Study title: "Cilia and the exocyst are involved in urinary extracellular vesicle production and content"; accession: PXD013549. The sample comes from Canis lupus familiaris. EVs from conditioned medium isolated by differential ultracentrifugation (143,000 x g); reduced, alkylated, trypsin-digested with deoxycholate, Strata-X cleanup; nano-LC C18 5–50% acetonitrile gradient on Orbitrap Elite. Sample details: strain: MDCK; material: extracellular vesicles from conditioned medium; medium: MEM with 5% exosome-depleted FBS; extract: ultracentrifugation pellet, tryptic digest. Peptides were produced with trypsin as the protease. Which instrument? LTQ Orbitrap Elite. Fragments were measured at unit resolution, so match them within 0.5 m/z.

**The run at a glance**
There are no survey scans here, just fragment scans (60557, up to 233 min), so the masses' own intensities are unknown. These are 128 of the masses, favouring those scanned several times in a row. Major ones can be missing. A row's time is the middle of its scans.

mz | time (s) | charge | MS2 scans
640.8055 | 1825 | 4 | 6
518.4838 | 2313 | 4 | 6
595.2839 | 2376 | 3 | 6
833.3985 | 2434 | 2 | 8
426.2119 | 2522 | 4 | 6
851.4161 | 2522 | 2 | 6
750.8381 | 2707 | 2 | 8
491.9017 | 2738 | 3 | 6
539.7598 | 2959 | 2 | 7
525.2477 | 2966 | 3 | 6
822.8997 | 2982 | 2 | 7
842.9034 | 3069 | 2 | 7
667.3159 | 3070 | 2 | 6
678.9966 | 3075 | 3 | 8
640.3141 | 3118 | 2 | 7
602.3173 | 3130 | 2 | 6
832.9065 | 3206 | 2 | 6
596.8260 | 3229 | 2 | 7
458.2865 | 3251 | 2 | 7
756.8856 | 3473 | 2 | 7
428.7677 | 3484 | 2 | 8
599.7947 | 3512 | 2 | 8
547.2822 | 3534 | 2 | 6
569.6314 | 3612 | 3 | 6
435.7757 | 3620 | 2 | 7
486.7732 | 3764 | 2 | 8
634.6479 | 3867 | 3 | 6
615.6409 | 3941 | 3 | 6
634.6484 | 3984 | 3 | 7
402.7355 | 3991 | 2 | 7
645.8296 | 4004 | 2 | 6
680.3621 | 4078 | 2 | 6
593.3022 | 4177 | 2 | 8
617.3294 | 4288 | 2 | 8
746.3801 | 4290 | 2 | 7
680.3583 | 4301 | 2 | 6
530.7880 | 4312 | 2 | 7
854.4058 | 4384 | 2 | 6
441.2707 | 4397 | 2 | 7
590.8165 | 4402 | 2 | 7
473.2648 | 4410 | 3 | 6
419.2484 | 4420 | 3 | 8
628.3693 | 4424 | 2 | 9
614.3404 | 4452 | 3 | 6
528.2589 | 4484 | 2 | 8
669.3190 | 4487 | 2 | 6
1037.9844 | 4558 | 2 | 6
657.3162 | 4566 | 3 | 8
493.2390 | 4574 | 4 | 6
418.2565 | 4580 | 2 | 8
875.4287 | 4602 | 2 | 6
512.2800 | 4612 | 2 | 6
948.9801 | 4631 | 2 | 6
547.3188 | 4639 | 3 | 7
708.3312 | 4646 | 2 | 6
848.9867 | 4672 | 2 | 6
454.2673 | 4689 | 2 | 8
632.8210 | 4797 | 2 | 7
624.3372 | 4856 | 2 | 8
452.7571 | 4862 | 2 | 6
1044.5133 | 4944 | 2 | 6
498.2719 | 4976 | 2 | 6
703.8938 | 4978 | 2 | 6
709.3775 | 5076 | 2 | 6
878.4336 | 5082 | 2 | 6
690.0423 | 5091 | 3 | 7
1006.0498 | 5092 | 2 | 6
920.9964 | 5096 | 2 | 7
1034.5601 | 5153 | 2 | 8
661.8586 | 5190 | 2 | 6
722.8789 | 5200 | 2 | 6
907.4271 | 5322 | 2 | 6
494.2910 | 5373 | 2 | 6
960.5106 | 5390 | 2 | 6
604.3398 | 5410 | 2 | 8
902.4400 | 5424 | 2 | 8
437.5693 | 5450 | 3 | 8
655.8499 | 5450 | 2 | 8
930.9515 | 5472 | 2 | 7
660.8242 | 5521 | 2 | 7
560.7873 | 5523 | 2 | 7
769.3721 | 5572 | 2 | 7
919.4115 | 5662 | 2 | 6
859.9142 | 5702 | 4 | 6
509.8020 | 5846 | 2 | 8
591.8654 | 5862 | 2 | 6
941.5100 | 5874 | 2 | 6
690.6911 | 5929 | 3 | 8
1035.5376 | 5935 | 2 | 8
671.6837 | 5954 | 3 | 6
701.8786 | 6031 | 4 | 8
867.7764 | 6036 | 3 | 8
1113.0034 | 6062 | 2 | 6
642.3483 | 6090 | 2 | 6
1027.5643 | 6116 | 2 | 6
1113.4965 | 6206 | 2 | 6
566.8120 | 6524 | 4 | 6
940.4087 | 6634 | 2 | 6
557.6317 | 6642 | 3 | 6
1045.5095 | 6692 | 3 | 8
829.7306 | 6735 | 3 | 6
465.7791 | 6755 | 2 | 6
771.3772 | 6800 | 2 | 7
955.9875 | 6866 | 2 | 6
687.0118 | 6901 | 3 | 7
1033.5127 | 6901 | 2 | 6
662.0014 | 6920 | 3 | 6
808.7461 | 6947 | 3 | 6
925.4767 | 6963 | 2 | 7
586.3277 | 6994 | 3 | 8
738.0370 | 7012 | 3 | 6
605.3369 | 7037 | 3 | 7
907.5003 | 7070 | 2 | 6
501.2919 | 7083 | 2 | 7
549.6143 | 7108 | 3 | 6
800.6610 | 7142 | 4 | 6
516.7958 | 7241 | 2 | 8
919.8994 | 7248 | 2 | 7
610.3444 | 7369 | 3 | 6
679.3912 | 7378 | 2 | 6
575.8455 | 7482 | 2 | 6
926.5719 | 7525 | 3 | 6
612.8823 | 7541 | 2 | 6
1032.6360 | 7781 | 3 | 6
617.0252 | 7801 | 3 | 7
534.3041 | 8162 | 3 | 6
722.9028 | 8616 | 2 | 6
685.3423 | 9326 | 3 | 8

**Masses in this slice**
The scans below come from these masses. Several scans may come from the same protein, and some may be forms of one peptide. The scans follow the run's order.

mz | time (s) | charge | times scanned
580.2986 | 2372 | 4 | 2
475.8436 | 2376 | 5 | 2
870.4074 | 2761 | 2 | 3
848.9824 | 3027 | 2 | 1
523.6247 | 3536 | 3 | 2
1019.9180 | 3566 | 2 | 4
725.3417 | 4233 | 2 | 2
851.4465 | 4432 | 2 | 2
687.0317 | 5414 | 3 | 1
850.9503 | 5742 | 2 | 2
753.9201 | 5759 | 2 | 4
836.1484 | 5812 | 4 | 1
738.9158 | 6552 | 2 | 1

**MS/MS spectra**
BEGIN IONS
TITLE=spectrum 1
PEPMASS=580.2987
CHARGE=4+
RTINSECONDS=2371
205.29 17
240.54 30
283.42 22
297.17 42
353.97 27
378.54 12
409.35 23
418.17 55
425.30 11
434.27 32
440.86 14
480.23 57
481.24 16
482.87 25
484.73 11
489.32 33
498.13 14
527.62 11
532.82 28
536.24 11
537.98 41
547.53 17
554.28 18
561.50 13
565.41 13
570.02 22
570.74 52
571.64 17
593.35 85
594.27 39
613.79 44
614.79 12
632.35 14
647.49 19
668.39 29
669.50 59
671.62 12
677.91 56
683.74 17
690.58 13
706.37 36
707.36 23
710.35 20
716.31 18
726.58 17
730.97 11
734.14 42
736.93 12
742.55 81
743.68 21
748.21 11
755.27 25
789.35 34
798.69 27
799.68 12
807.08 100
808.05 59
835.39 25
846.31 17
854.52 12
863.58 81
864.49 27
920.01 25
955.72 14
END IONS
Putative IDs:
- RDHALLEEQSKQQSNEHLR [0.99]
From: Actinin alpha 4 (ACTN4, A0A8C0N644)
Matched peaks:
807.08  y13++
593.35  b5
863.58  y14++
742.55  y12++
480.23  b4
677.91  y11++ or b17+++
418.17  b7++
570.74  y9++
613.79  y10++ or y15+++
297.17  b5++
594.27  b5 13C
706.37  b6
668.39  y5
353.97  b6++
755.27  y6
835.39  b7
920.01  y15++
482.87  b8++
409.35  b3
554.28  y4
205.29  b3++
481.24  b4 13C
955.72  y16++
425.30  y3

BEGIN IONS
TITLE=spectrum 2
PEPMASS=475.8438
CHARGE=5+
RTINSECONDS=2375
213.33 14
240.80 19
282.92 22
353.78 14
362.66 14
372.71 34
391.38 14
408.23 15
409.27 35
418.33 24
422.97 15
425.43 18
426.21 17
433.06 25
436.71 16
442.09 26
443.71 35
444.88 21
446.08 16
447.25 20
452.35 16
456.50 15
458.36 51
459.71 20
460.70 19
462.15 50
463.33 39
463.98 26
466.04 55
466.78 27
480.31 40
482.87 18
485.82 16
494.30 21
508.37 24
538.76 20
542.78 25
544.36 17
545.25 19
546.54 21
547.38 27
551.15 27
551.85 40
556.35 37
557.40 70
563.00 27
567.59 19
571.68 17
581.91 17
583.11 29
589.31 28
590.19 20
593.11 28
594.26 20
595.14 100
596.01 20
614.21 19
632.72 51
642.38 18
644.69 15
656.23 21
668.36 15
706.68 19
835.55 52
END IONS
Compared with scan 1, the neutral mass is about 57.02 Da heavier. Shared peaks include that scan's b3, b4, b6++, b7++, b8++, y3 and y5.
Putative IDs:
- RDHALLEEQSK(cam)QQSNEHLR [0.60]
- RDHALLEEQSKQQSNE(cam)HLR [0.05]
Positional isomers that this scan does not fully resolve.
From: Actinin alpha 4 (ACTN4, A0A8C0N644), if the peptide is right
Matched peaks (best match):
595.14  y14+++
557.40  y13+++
835.55  b7 or y13++
632.72  y15+++
480.31  b4
409.27  b3
418.33  b7++
706.68  y11++ or b6
240.80  b4++
642.38  y10++
482.87  b8++
425.43  y3
668.36  y5
353.78  b6++

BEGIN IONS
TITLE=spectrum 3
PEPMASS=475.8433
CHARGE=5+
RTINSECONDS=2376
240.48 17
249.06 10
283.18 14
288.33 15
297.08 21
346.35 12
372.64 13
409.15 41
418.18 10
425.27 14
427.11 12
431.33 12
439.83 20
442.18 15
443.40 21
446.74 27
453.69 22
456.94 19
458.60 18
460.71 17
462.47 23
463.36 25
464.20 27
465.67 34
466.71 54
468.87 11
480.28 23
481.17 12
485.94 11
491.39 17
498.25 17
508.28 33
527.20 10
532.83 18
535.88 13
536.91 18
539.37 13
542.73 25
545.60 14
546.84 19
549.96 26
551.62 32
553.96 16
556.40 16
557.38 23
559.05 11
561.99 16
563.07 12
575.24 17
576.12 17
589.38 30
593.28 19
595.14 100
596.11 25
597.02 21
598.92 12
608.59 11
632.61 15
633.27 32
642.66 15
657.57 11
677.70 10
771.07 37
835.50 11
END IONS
Putative IDs:
- RDHALLEEQSK(cam)QQSNEHLR [0.40]
- RDHALLEE(cam)QSKQQSNEHLR [0.20]
- RDHALLEEQSKQQSNE(cam)HLR [0.05]
Positional isomers that this scan does not fully resolve.
From: Actinin alpha 4 (ACTN4, A0A8C0N644), if the peptide is right
Matched peaks (best match):
595.14  y14+++
409.15  b3
771.07  y12++
480.28  b4
546.84  b9++
593.28  b5
642.66  y10++
288.33  y2
425.27  y3
598.92  y9++
835.50  b7 or y13++

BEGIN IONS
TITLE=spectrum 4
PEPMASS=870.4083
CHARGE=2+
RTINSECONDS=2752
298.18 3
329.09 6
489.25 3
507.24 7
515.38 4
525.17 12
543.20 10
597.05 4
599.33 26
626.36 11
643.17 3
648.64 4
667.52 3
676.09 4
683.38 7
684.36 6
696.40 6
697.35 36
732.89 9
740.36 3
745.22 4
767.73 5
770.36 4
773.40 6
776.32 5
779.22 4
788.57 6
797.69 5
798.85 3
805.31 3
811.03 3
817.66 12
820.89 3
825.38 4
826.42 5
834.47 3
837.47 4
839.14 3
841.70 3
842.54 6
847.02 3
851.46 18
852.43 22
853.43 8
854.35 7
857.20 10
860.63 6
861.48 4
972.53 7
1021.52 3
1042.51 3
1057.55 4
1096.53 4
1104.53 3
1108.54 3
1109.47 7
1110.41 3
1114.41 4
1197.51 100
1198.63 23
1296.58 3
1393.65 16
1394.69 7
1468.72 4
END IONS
Putative IDs:
- TSSAPVPQDSSGPPC(cam)PR [0.99]
From: Paxillin (A0A8C0PFT8)
Matched peaks:
1197.51  y11
697.35  y13++
599.33  y11++
1198.63  y11 13C
1393.65  y13
525.17  b6-H2O
626.36  y5
543.20  b6
857.20  y8
732.89  y14++
1394.69  y13 13C
683.38  y6
972.53  y9
329.09  b4-H2O
776.32  y15++
1057.55  b11
1114.41  b12
1096.53  b12-H2O
770.36  y7
515.38  a6
1468.72  b15
740.36  a8
1296.58  y12

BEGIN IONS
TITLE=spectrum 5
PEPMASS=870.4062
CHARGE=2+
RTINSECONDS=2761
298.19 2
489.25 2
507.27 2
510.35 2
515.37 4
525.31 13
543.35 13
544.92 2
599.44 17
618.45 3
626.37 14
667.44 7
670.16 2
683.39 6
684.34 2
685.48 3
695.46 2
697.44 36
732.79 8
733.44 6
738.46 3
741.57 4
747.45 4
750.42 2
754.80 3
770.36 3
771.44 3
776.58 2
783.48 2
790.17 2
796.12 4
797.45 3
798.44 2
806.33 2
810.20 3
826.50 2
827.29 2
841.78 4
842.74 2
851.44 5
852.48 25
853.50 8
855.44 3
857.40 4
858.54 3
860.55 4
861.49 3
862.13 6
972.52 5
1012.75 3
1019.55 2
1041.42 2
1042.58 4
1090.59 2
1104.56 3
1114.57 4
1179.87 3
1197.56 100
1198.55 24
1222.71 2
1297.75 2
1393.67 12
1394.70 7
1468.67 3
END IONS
Same precursor as scan 4 and at about the same time. Recurring here: that scan's y8, y9, y11, y11++, y13, y13++, y14++ and y15++.
Putative IDs:
- TSSAPVPQDSSGPPC(cam)PR [0.99]
From: Paxillin (A0A8C0PFT8)
Matched peaks:
1197.56  y11
697.44  y13++
1198.55  y11 13C
599.44  y11++
626.37  y5
525.31  b6-H2O
543.35  b6
1393.67  y13
732.79  y14++
1394.70  y13 13C
683.39  y6
972.52  y9
857.40  y8
515.37  a6
1114.57  b12
1468.67  b15
770.36  y7
855.44  a9
750.42  b8-H2O
684.34  y6 13C
776.58  y15++

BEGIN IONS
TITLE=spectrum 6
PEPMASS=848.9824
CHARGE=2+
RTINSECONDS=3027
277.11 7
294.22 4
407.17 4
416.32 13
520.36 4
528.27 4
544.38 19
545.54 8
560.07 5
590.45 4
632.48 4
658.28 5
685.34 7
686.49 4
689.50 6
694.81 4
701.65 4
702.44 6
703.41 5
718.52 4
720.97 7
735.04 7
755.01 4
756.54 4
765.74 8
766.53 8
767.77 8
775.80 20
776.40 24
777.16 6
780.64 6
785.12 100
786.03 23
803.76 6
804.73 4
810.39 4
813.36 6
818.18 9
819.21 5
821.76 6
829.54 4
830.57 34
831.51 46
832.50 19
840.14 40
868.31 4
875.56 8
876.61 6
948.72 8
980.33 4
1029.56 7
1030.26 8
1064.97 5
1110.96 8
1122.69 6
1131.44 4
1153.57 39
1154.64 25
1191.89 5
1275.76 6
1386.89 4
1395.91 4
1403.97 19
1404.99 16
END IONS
Putative IDs:
- HRPELIEYDKLRK [0.99]
From: Actinin alpha 4 (ACTN4, A0A8C0N644)
Matched peaks:
840.14  p-H2O++
1153.57  b9
1154.64  b9 13C
776.40  b12++
544.38  y4
1403.97  y11
1404.99  y11 13C
416.32  y3
875.56  b7
545.54  y4 13C
277.11  b2-NH3
702.44  y11++
780.64  y12++
294.22  b2
718.52  a6
520.36  b4

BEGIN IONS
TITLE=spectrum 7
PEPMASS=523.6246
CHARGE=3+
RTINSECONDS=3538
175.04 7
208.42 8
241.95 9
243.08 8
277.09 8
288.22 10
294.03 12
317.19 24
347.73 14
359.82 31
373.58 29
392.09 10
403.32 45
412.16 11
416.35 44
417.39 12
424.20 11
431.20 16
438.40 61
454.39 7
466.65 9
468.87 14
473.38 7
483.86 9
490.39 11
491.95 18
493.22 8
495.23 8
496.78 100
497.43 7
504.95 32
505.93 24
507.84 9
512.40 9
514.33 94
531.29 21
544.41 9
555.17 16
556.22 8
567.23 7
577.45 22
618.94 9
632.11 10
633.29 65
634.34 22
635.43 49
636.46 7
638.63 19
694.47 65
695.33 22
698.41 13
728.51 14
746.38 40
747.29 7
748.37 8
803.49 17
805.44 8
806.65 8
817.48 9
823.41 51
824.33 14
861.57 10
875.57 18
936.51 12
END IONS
Relative to scan 6, the neutral mass is about 128.10 Da lighter. Recurring here: scan 6's b2 and b7. Shifted by that mass, divided by the ion's charge: scan 6's y3 to 288.22 (y2 here), y4 to 416.35 (y3 here), y11++ to 638.63 (y10++ here).
Putative IDs:
- HRPELIEYDKLR [0.99]
From: Actinin alpha 4 (ACTN4, A0A8C0N644)
Matched peaks:
633.29  b5
694.47  y5
438.40  b7++
823.41  y6
416.35  y3
746.38  b6
373.58  b6++
317.19  b5++
634.34  b5 13C
577.45  b9++
695.33  y5 13C
531.29  y4
638.63  y10++
875.57  b7
347.73  y5++
468.87  y7++
824.33  y6 13C
936.51  y7
294.03  b2
417.39  y3 13C
412.16  y6++
288.22  y2
805.44  y6-H2O
277.09  b2-NH3
175.04  y1
747.29  b6 13C

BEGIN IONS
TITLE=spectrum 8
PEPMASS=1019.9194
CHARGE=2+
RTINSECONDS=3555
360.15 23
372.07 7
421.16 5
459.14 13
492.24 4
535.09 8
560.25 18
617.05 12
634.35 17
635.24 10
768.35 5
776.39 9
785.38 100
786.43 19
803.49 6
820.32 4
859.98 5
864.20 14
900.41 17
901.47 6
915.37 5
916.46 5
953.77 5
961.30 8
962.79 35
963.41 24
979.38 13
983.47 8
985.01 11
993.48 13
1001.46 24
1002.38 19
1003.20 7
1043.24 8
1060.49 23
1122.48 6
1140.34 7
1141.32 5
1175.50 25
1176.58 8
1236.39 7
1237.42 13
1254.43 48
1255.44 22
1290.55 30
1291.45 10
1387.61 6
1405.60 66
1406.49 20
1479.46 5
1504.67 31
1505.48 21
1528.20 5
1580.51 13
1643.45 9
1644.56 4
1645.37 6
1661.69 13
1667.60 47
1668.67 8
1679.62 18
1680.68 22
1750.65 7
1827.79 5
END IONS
Putative IDs:
- NPC(cam)YVDDDC(cam)DPQTVANR [0.99]
From: aldehyde dehydrogenase [NAD(P)(+)] (ALDH3B1, A0A8I3N6Z5)
Matched peaks:
785.38  y7
1405.60  y12
1254.43  b10
1667.60  y14
962.79  y16++
1504.67  y13
1290.55  y11
1175.50  y10
360.15  y3
1060.49  y9
1680.68  b14 13C
1255.44  b10 13C
1505.48  y13 13C
1406.49  y12 13C
786.43  y7 13C
560.25  y5
1679.62  b14
900.41  y8
634.35  b5
864.20  b7
1237.42  b10-NH3
979.38  b8
1580.51  b13
1661.69  b14-H2O
459.14  y4
1291.45  y11 13C
1668.67  y14 13C
1176.58  y10 13C
961.30  b8-H2O
535.09  b4
1236.39  b10-H2O
372.07  b3
1750.65  b15
1387.61  y12-H2O
1122.48  b9-NH3
901.47  y8 13C
1827.79  y15
768.35  y7-NH3
1479.46  b12

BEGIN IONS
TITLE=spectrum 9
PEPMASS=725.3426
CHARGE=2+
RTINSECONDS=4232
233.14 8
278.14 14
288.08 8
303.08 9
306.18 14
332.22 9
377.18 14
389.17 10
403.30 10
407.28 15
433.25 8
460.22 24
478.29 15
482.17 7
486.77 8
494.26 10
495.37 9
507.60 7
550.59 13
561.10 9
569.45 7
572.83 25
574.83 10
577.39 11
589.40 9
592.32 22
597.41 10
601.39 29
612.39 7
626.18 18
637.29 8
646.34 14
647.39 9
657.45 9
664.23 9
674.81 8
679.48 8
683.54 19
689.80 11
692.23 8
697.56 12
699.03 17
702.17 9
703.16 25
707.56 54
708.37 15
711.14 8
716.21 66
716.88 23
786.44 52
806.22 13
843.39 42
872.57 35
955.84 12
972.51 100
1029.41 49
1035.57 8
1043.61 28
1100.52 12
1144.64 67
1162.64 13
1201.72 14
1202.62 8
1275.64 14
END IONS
Putative IDs: no reliable match

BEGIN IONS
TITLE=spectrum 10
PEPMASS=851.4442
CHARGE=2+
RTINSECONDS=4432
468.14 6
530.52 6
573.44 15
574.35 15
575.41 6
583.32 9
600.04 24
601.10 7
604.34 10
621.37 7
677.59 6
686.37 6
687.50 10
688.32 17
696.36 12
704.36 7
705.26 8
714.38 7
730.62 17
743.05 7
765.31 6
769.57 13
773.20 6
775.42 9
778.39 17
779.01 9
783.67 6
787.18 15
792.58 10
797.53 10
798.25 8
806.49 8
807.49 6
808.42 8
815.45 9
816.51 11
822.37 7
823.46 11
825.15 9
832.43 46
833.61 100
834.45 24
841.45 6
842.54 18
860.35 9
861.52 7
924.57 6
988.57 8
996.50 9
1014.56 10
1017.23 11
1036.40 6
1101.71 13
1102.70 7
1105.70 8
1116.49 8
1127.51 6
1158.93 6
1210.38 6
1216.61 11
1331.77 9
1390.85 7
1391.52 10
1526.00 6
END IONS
Putative IDs:
- ELKDDLKGDLSGHFK [0.99]
From: Annexin (ANXA3, A0A8C0NQP9)
Matched peaks:
730.62  y13++
688.32  y6
787.18  y14++
573.44  a5
1101.71  y10
696.36  b6-H2O
1216.61  y11
1014.56  b9
583.32  b5-H2O
860.35  y8
1331.77  y12
996.50  b9-H2O
988.57  y9
1102.70  y10 13C
1390.85  b13-H2O
714.38  b6
468.14  b4-H2O
1127.51  b10
686.37  a6

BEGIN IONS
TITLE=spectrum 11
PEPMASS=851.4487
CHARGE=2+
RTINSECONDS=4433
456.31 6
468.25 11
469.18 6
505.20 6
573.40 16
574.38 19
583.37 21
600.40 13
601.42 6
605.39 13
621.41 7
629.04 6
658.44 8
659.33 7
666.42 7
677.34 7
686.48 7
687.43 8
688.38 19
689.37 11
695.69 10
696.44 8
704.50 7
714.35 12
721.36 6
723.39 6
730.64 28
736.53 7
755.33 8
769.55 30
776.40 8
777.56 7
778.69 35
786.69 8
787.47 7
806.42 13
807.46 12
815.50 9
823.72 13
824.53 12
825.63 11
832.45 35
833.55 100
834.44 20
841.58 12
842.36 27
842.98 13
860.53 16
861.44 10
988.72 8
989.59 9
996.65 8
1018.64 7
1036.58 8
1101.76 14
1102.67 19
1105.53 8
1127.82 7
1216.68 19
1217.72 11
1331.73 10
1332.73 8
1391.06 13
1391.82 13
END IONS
The same precursor as scan 10 and at about the same time. Shared peaks include that scan's b10, y6, y8, y9, y10, y11, y12 and y13++.
Putative IDs:
- ELKDDLKGDLSGHFK [0.99]
From: Annexin (ANXA3, A0A8C0NQP9)
Matched peaks:
778.69  b14++
730.64  y13++
583.37  b5-H2O
688.38  y6
1216.68  y11
573.40  a5
860.53  y8
1101.76  y10
1391.82  b13-NH3
714.35  b6
468.25  b4-H2O
1217.72  y11 13C
1331.73  y12
861.44  y8 13C
996.65  b9-H2O
988.72  y9
696.44  b6-H2O
1332.73  y12 13C
1127.82  b10
686.48  a6
666.42  y12++

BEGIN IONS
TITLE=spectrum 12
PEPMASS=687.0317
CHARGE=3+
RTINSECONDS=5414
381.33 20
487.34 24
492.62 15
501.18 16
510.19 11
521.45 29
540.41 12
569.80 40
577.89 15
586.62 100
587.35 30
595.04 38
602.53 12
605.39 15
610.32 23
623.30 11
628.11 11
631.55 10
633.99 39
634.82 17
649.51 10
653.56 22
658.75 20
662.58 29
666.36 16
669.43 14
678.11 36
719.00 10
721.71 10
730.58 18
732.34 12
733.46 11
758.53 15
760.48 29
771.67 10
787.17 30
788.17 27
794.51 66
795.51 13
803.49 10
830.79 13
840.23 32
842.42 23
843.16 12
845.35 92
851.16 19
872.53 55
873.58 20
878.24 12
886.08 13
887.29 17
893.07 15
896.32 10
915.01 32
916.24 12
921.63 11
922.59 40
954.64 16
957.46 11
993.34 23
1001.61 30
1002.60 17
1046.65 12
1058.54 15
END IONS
Putative IDs:
- TEKQLETIDQLHLEYAK [0.99]
From: Actinin alpha 4 (ACTN4, A0A8C0N644)
Matched peaks:
840.23  b14++
915.01  y15++
1001.61  y8
787.17  y13++
760.48  y6
487.34  b4
381.33  y3
851.16  y14++
730.58  y12++
1002.60  y8 13C
1058.54  b9
605.39  y5-H2O
623.30  y5
921.63  b15++
510.19  y4
719.00  b12++

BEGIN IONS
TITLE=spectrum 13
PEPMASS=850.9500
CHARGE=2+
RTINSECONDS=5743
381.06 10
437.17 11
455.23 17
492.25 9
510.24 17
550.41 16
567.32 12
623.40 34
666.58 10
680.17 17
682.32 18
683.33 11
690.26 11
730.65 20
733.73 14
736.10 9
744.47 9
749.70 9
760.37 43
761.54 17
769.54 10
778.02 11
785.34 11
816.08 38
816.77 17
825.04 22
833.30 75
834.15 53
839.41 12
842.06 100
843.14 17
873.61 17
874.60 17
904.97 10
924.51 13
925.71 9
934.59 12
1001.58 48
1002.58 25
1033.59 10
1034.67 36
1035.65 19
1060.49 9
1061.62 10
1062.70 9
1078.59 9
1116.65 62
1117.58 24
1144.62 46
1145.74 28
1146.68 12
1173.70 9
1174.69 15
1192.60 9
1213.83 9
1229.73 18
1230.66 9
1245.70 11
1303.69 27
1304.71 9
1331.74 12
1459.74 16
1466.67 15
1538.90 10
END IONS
Compared with scan 12, this peptide measures about 358.19 Da lighter. The peaks in common include scan 12's y4, y5, y6, y8 and y12++.
Putative IDs:
- QLETIDQLHLEYAK [0.99]
From: Actinin alpha 4 (ACTN4, A0A8C0N644)
Matched peaks:
842.06  p-H2O++
1116.65  y9
1001.58  y8
760.37  y6
623.40  y5
1303.69  b11-NH3
1002.58  y8 13C
1117.58  y9 13C
730.65  y12++
1229.73  y10
682.32  b6-H2O
761.54  y6 13C
455.23  b4-NH3
873.61  y7
510.24  y4
1459.74  y12
1174.69  b10-NH3
924.51  b8-NH3
567.32  b5-H2O
778.02  b13++ or y13-H2O++
1061.62  b9-NH3
1304.71  b11-NH3 13C
1230.66  y10 13C
1173.70  b10-H2O
1078.59  b9
1062.70  b9-NH3 13C

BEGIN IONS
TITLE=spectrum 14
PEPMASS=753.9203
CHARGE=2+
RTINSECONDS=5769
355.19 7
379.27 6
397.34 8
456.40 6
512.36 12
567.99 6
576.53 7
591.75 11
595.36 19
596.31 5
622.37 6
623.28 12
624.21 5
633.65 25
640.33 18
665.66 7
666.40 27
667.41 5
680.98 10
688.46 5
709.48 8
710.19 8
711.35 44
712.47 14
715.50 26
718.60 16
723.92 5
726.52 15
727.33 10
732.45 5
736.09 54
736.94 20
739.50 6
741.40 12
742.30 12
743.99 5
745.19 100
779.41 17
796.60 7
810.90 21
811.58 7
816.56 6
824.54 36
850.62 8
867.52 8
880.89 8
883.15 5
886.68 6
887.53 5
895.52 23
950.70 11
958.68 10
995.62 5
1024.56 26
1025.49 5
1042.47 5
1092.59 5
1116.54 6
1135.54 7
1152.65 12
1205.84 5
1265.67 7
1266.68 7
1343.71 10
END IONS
Putative IDs:
- QLLQEALAQDLHK [0.99]
From: aldehyde dehydrogenase [NAD(P)(+)] (ALDH3B1, A0A8I3N6Z5)
Matched peaks:
745.19  p-H2O++
711.35  y6
824.54  y7
666.40  b6-NH3
1024.56  y9
633.65  y11++
895.52  y8
595.36  b5-NH3
640.33  y5
779.41  b7-NH3
712.47  y6 13C
512.36  y4
1152.65  y10
623.28  y5-NH3
680.98  b12++ or y12-H2O++
1343.71  b12-NH3
867.52  b8
397.34  y3
355.19  b3
796.60  b7
1135.54  y10-NH3
1265.67  y11
379.27  y3-H2O
622.37  y5-H2O
1025.49  y9 13C
624.21  y5-NH3 13C
596.31  b5-NH3 13C
1092.59  b10-H2O
995.62  b9
667.41  b6-NH3 13C

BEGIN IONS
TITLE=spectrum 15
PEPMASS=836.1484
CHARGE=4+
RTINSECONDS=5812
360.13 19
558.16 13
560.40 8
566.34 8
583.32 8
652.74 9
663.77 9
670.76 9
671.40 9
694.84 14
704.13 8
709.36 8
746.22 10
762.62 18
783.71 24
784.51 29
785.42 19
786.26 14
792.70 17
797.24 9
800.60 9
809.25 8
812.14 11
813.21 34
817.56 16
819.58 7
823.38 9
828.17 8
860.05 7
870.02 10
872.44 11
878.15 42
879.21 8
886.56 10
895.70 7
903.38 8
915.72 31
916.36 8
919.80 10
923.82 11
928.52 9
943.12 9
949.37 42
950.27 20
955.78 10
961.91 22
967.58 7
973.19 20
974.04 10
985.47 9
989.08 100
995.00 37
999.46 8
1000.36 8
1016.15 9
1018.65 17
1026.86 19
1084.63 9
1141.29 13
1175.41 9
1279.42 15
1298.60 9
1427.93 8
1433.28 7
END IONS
Putative IDs:
- (cam)-HLTPVTLELGGKNPC(cam)YVDDDC(cam)DPQTVANR [0.20]
- H(cam)LTPVTLELGGKNPC(cam)YVDDDC(cam)DPQTVANR [0.05]
Positional isomers that this scan does not fully resolve.
From: aldehyde dehydrogenase [NAD(P)(+)] (ALDH3B1, A0A8I3N6Z5), if the peptide is right
Matched peaks (best match):
995.00  b26+++
961.91  b25+++
360.13  y3
1026.86  b18++
1279.42  b22++
919.80  b16++
1175.41  y10
671.40  y6-NH3
560.40  y5
709.36  b13++
1433.28  b25-H2O++
819.58  b7

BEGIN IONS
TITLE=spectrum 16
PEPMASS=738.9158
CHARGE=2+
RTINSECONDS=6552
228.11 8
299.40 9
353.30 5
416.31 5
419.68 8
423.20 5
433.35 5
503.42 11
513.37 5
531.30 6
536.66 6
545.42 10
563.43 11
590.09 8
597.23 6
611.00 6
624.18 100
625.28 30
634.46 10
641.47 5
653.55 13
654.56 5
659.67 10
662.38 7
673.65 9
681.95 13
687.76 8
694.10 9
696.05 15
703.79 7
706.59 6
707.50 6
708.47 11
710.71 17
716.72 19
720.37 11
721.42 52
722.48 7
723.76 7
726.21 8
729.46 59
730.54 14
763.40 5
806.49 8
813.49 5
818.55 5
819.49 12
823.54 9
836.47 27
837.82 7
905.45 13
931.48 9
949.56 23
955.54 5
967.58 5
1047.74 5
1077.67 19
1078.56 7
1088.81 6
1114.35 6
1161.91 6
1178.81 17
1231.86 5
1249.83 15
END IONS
Putative IDs:
- NLATQLDSAFIRK [0.99]
From: aldehyde dehydrogenase [NAD(P)(+)] (ALDH3B1, A0A8I3N6Z5)
Matched peaks:
729.46  p-H2O++
721.42  y6
836.47  y7
949.56  y8
1077.67  y9
1178.81  y10
1249.83  y11
681.95  y12++
819.49  y7-NH3
563.43  y4
545.42  y4-H2O
634.46  y5
299.40  b3
228.11  b2
590.09  y10++
722.48  y6 13C
1078.56  y9 13C
641.47  b6
416.31  y3
818.55  y7-H2O
1231.86  y11-H2O

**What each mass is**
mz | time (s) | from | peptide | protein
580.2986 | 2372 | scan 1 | RDHALLEEQSKQQSNEHLR | ACTN4
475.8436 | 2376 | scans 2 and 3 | RDHALLEEQSK(cam)QQSNEHLR (uncertain) | ACTN4, if the peptide is right
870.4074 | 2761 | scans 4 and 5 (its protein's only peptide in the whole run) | TSSAPVPQDSSGPPC(cam)PR | Paxillin (A0A8C0PFT8) (rests on one peptide)
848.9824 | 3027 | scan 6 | HRPELIEYDKLRK | ACTN4
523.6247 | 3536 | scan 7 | HRPELIEYDKLR | ACTN4
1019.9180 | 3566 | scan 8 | NPC(cam)YVDDDC(cam)DPQTVANR | ALDH3B1
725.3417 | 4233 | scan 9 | not assigned | -
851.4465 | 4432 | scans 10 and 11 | ELKDDLKGDLSGHFK | ANXA3
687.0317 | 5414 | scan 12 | TEKQLETIDQLHLEYAK | ACTN4
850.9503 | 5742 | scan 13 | QLETIDQLHLEYAK | ACTN4
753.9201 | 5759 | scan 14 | QLLQEALAQDLHK | ALDH3B1
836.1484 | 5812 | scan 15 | (cam)-HLTPVTLELGGKNPC(cam)YVDDDC(cam)DPQTVANR (only a guess) | ALDH3B1, if the peptide is right
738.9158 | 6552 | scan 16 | NLATQLDSAFIRK | ALDH3B1

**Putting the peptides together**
- Scans 1, 6, 7, 12 and 13: 5 peptides of Actinin alpha 4 (ACTN4, A0A8C0N644). These scans cover residues 205-217, 519-535 and 633-651 of its 889 residues. Scans 2 and 3 may belong here too.
- Scans 8, 14 and 16: 3 peptides of aldehyde dehydrogenase [NAD(P)(+)] (ALDH3B1, A0A8I3N6Z5). These scans cover residues 170-182, 218-230 and 343-359 of its 675 residues. Scan 15 may belong here too.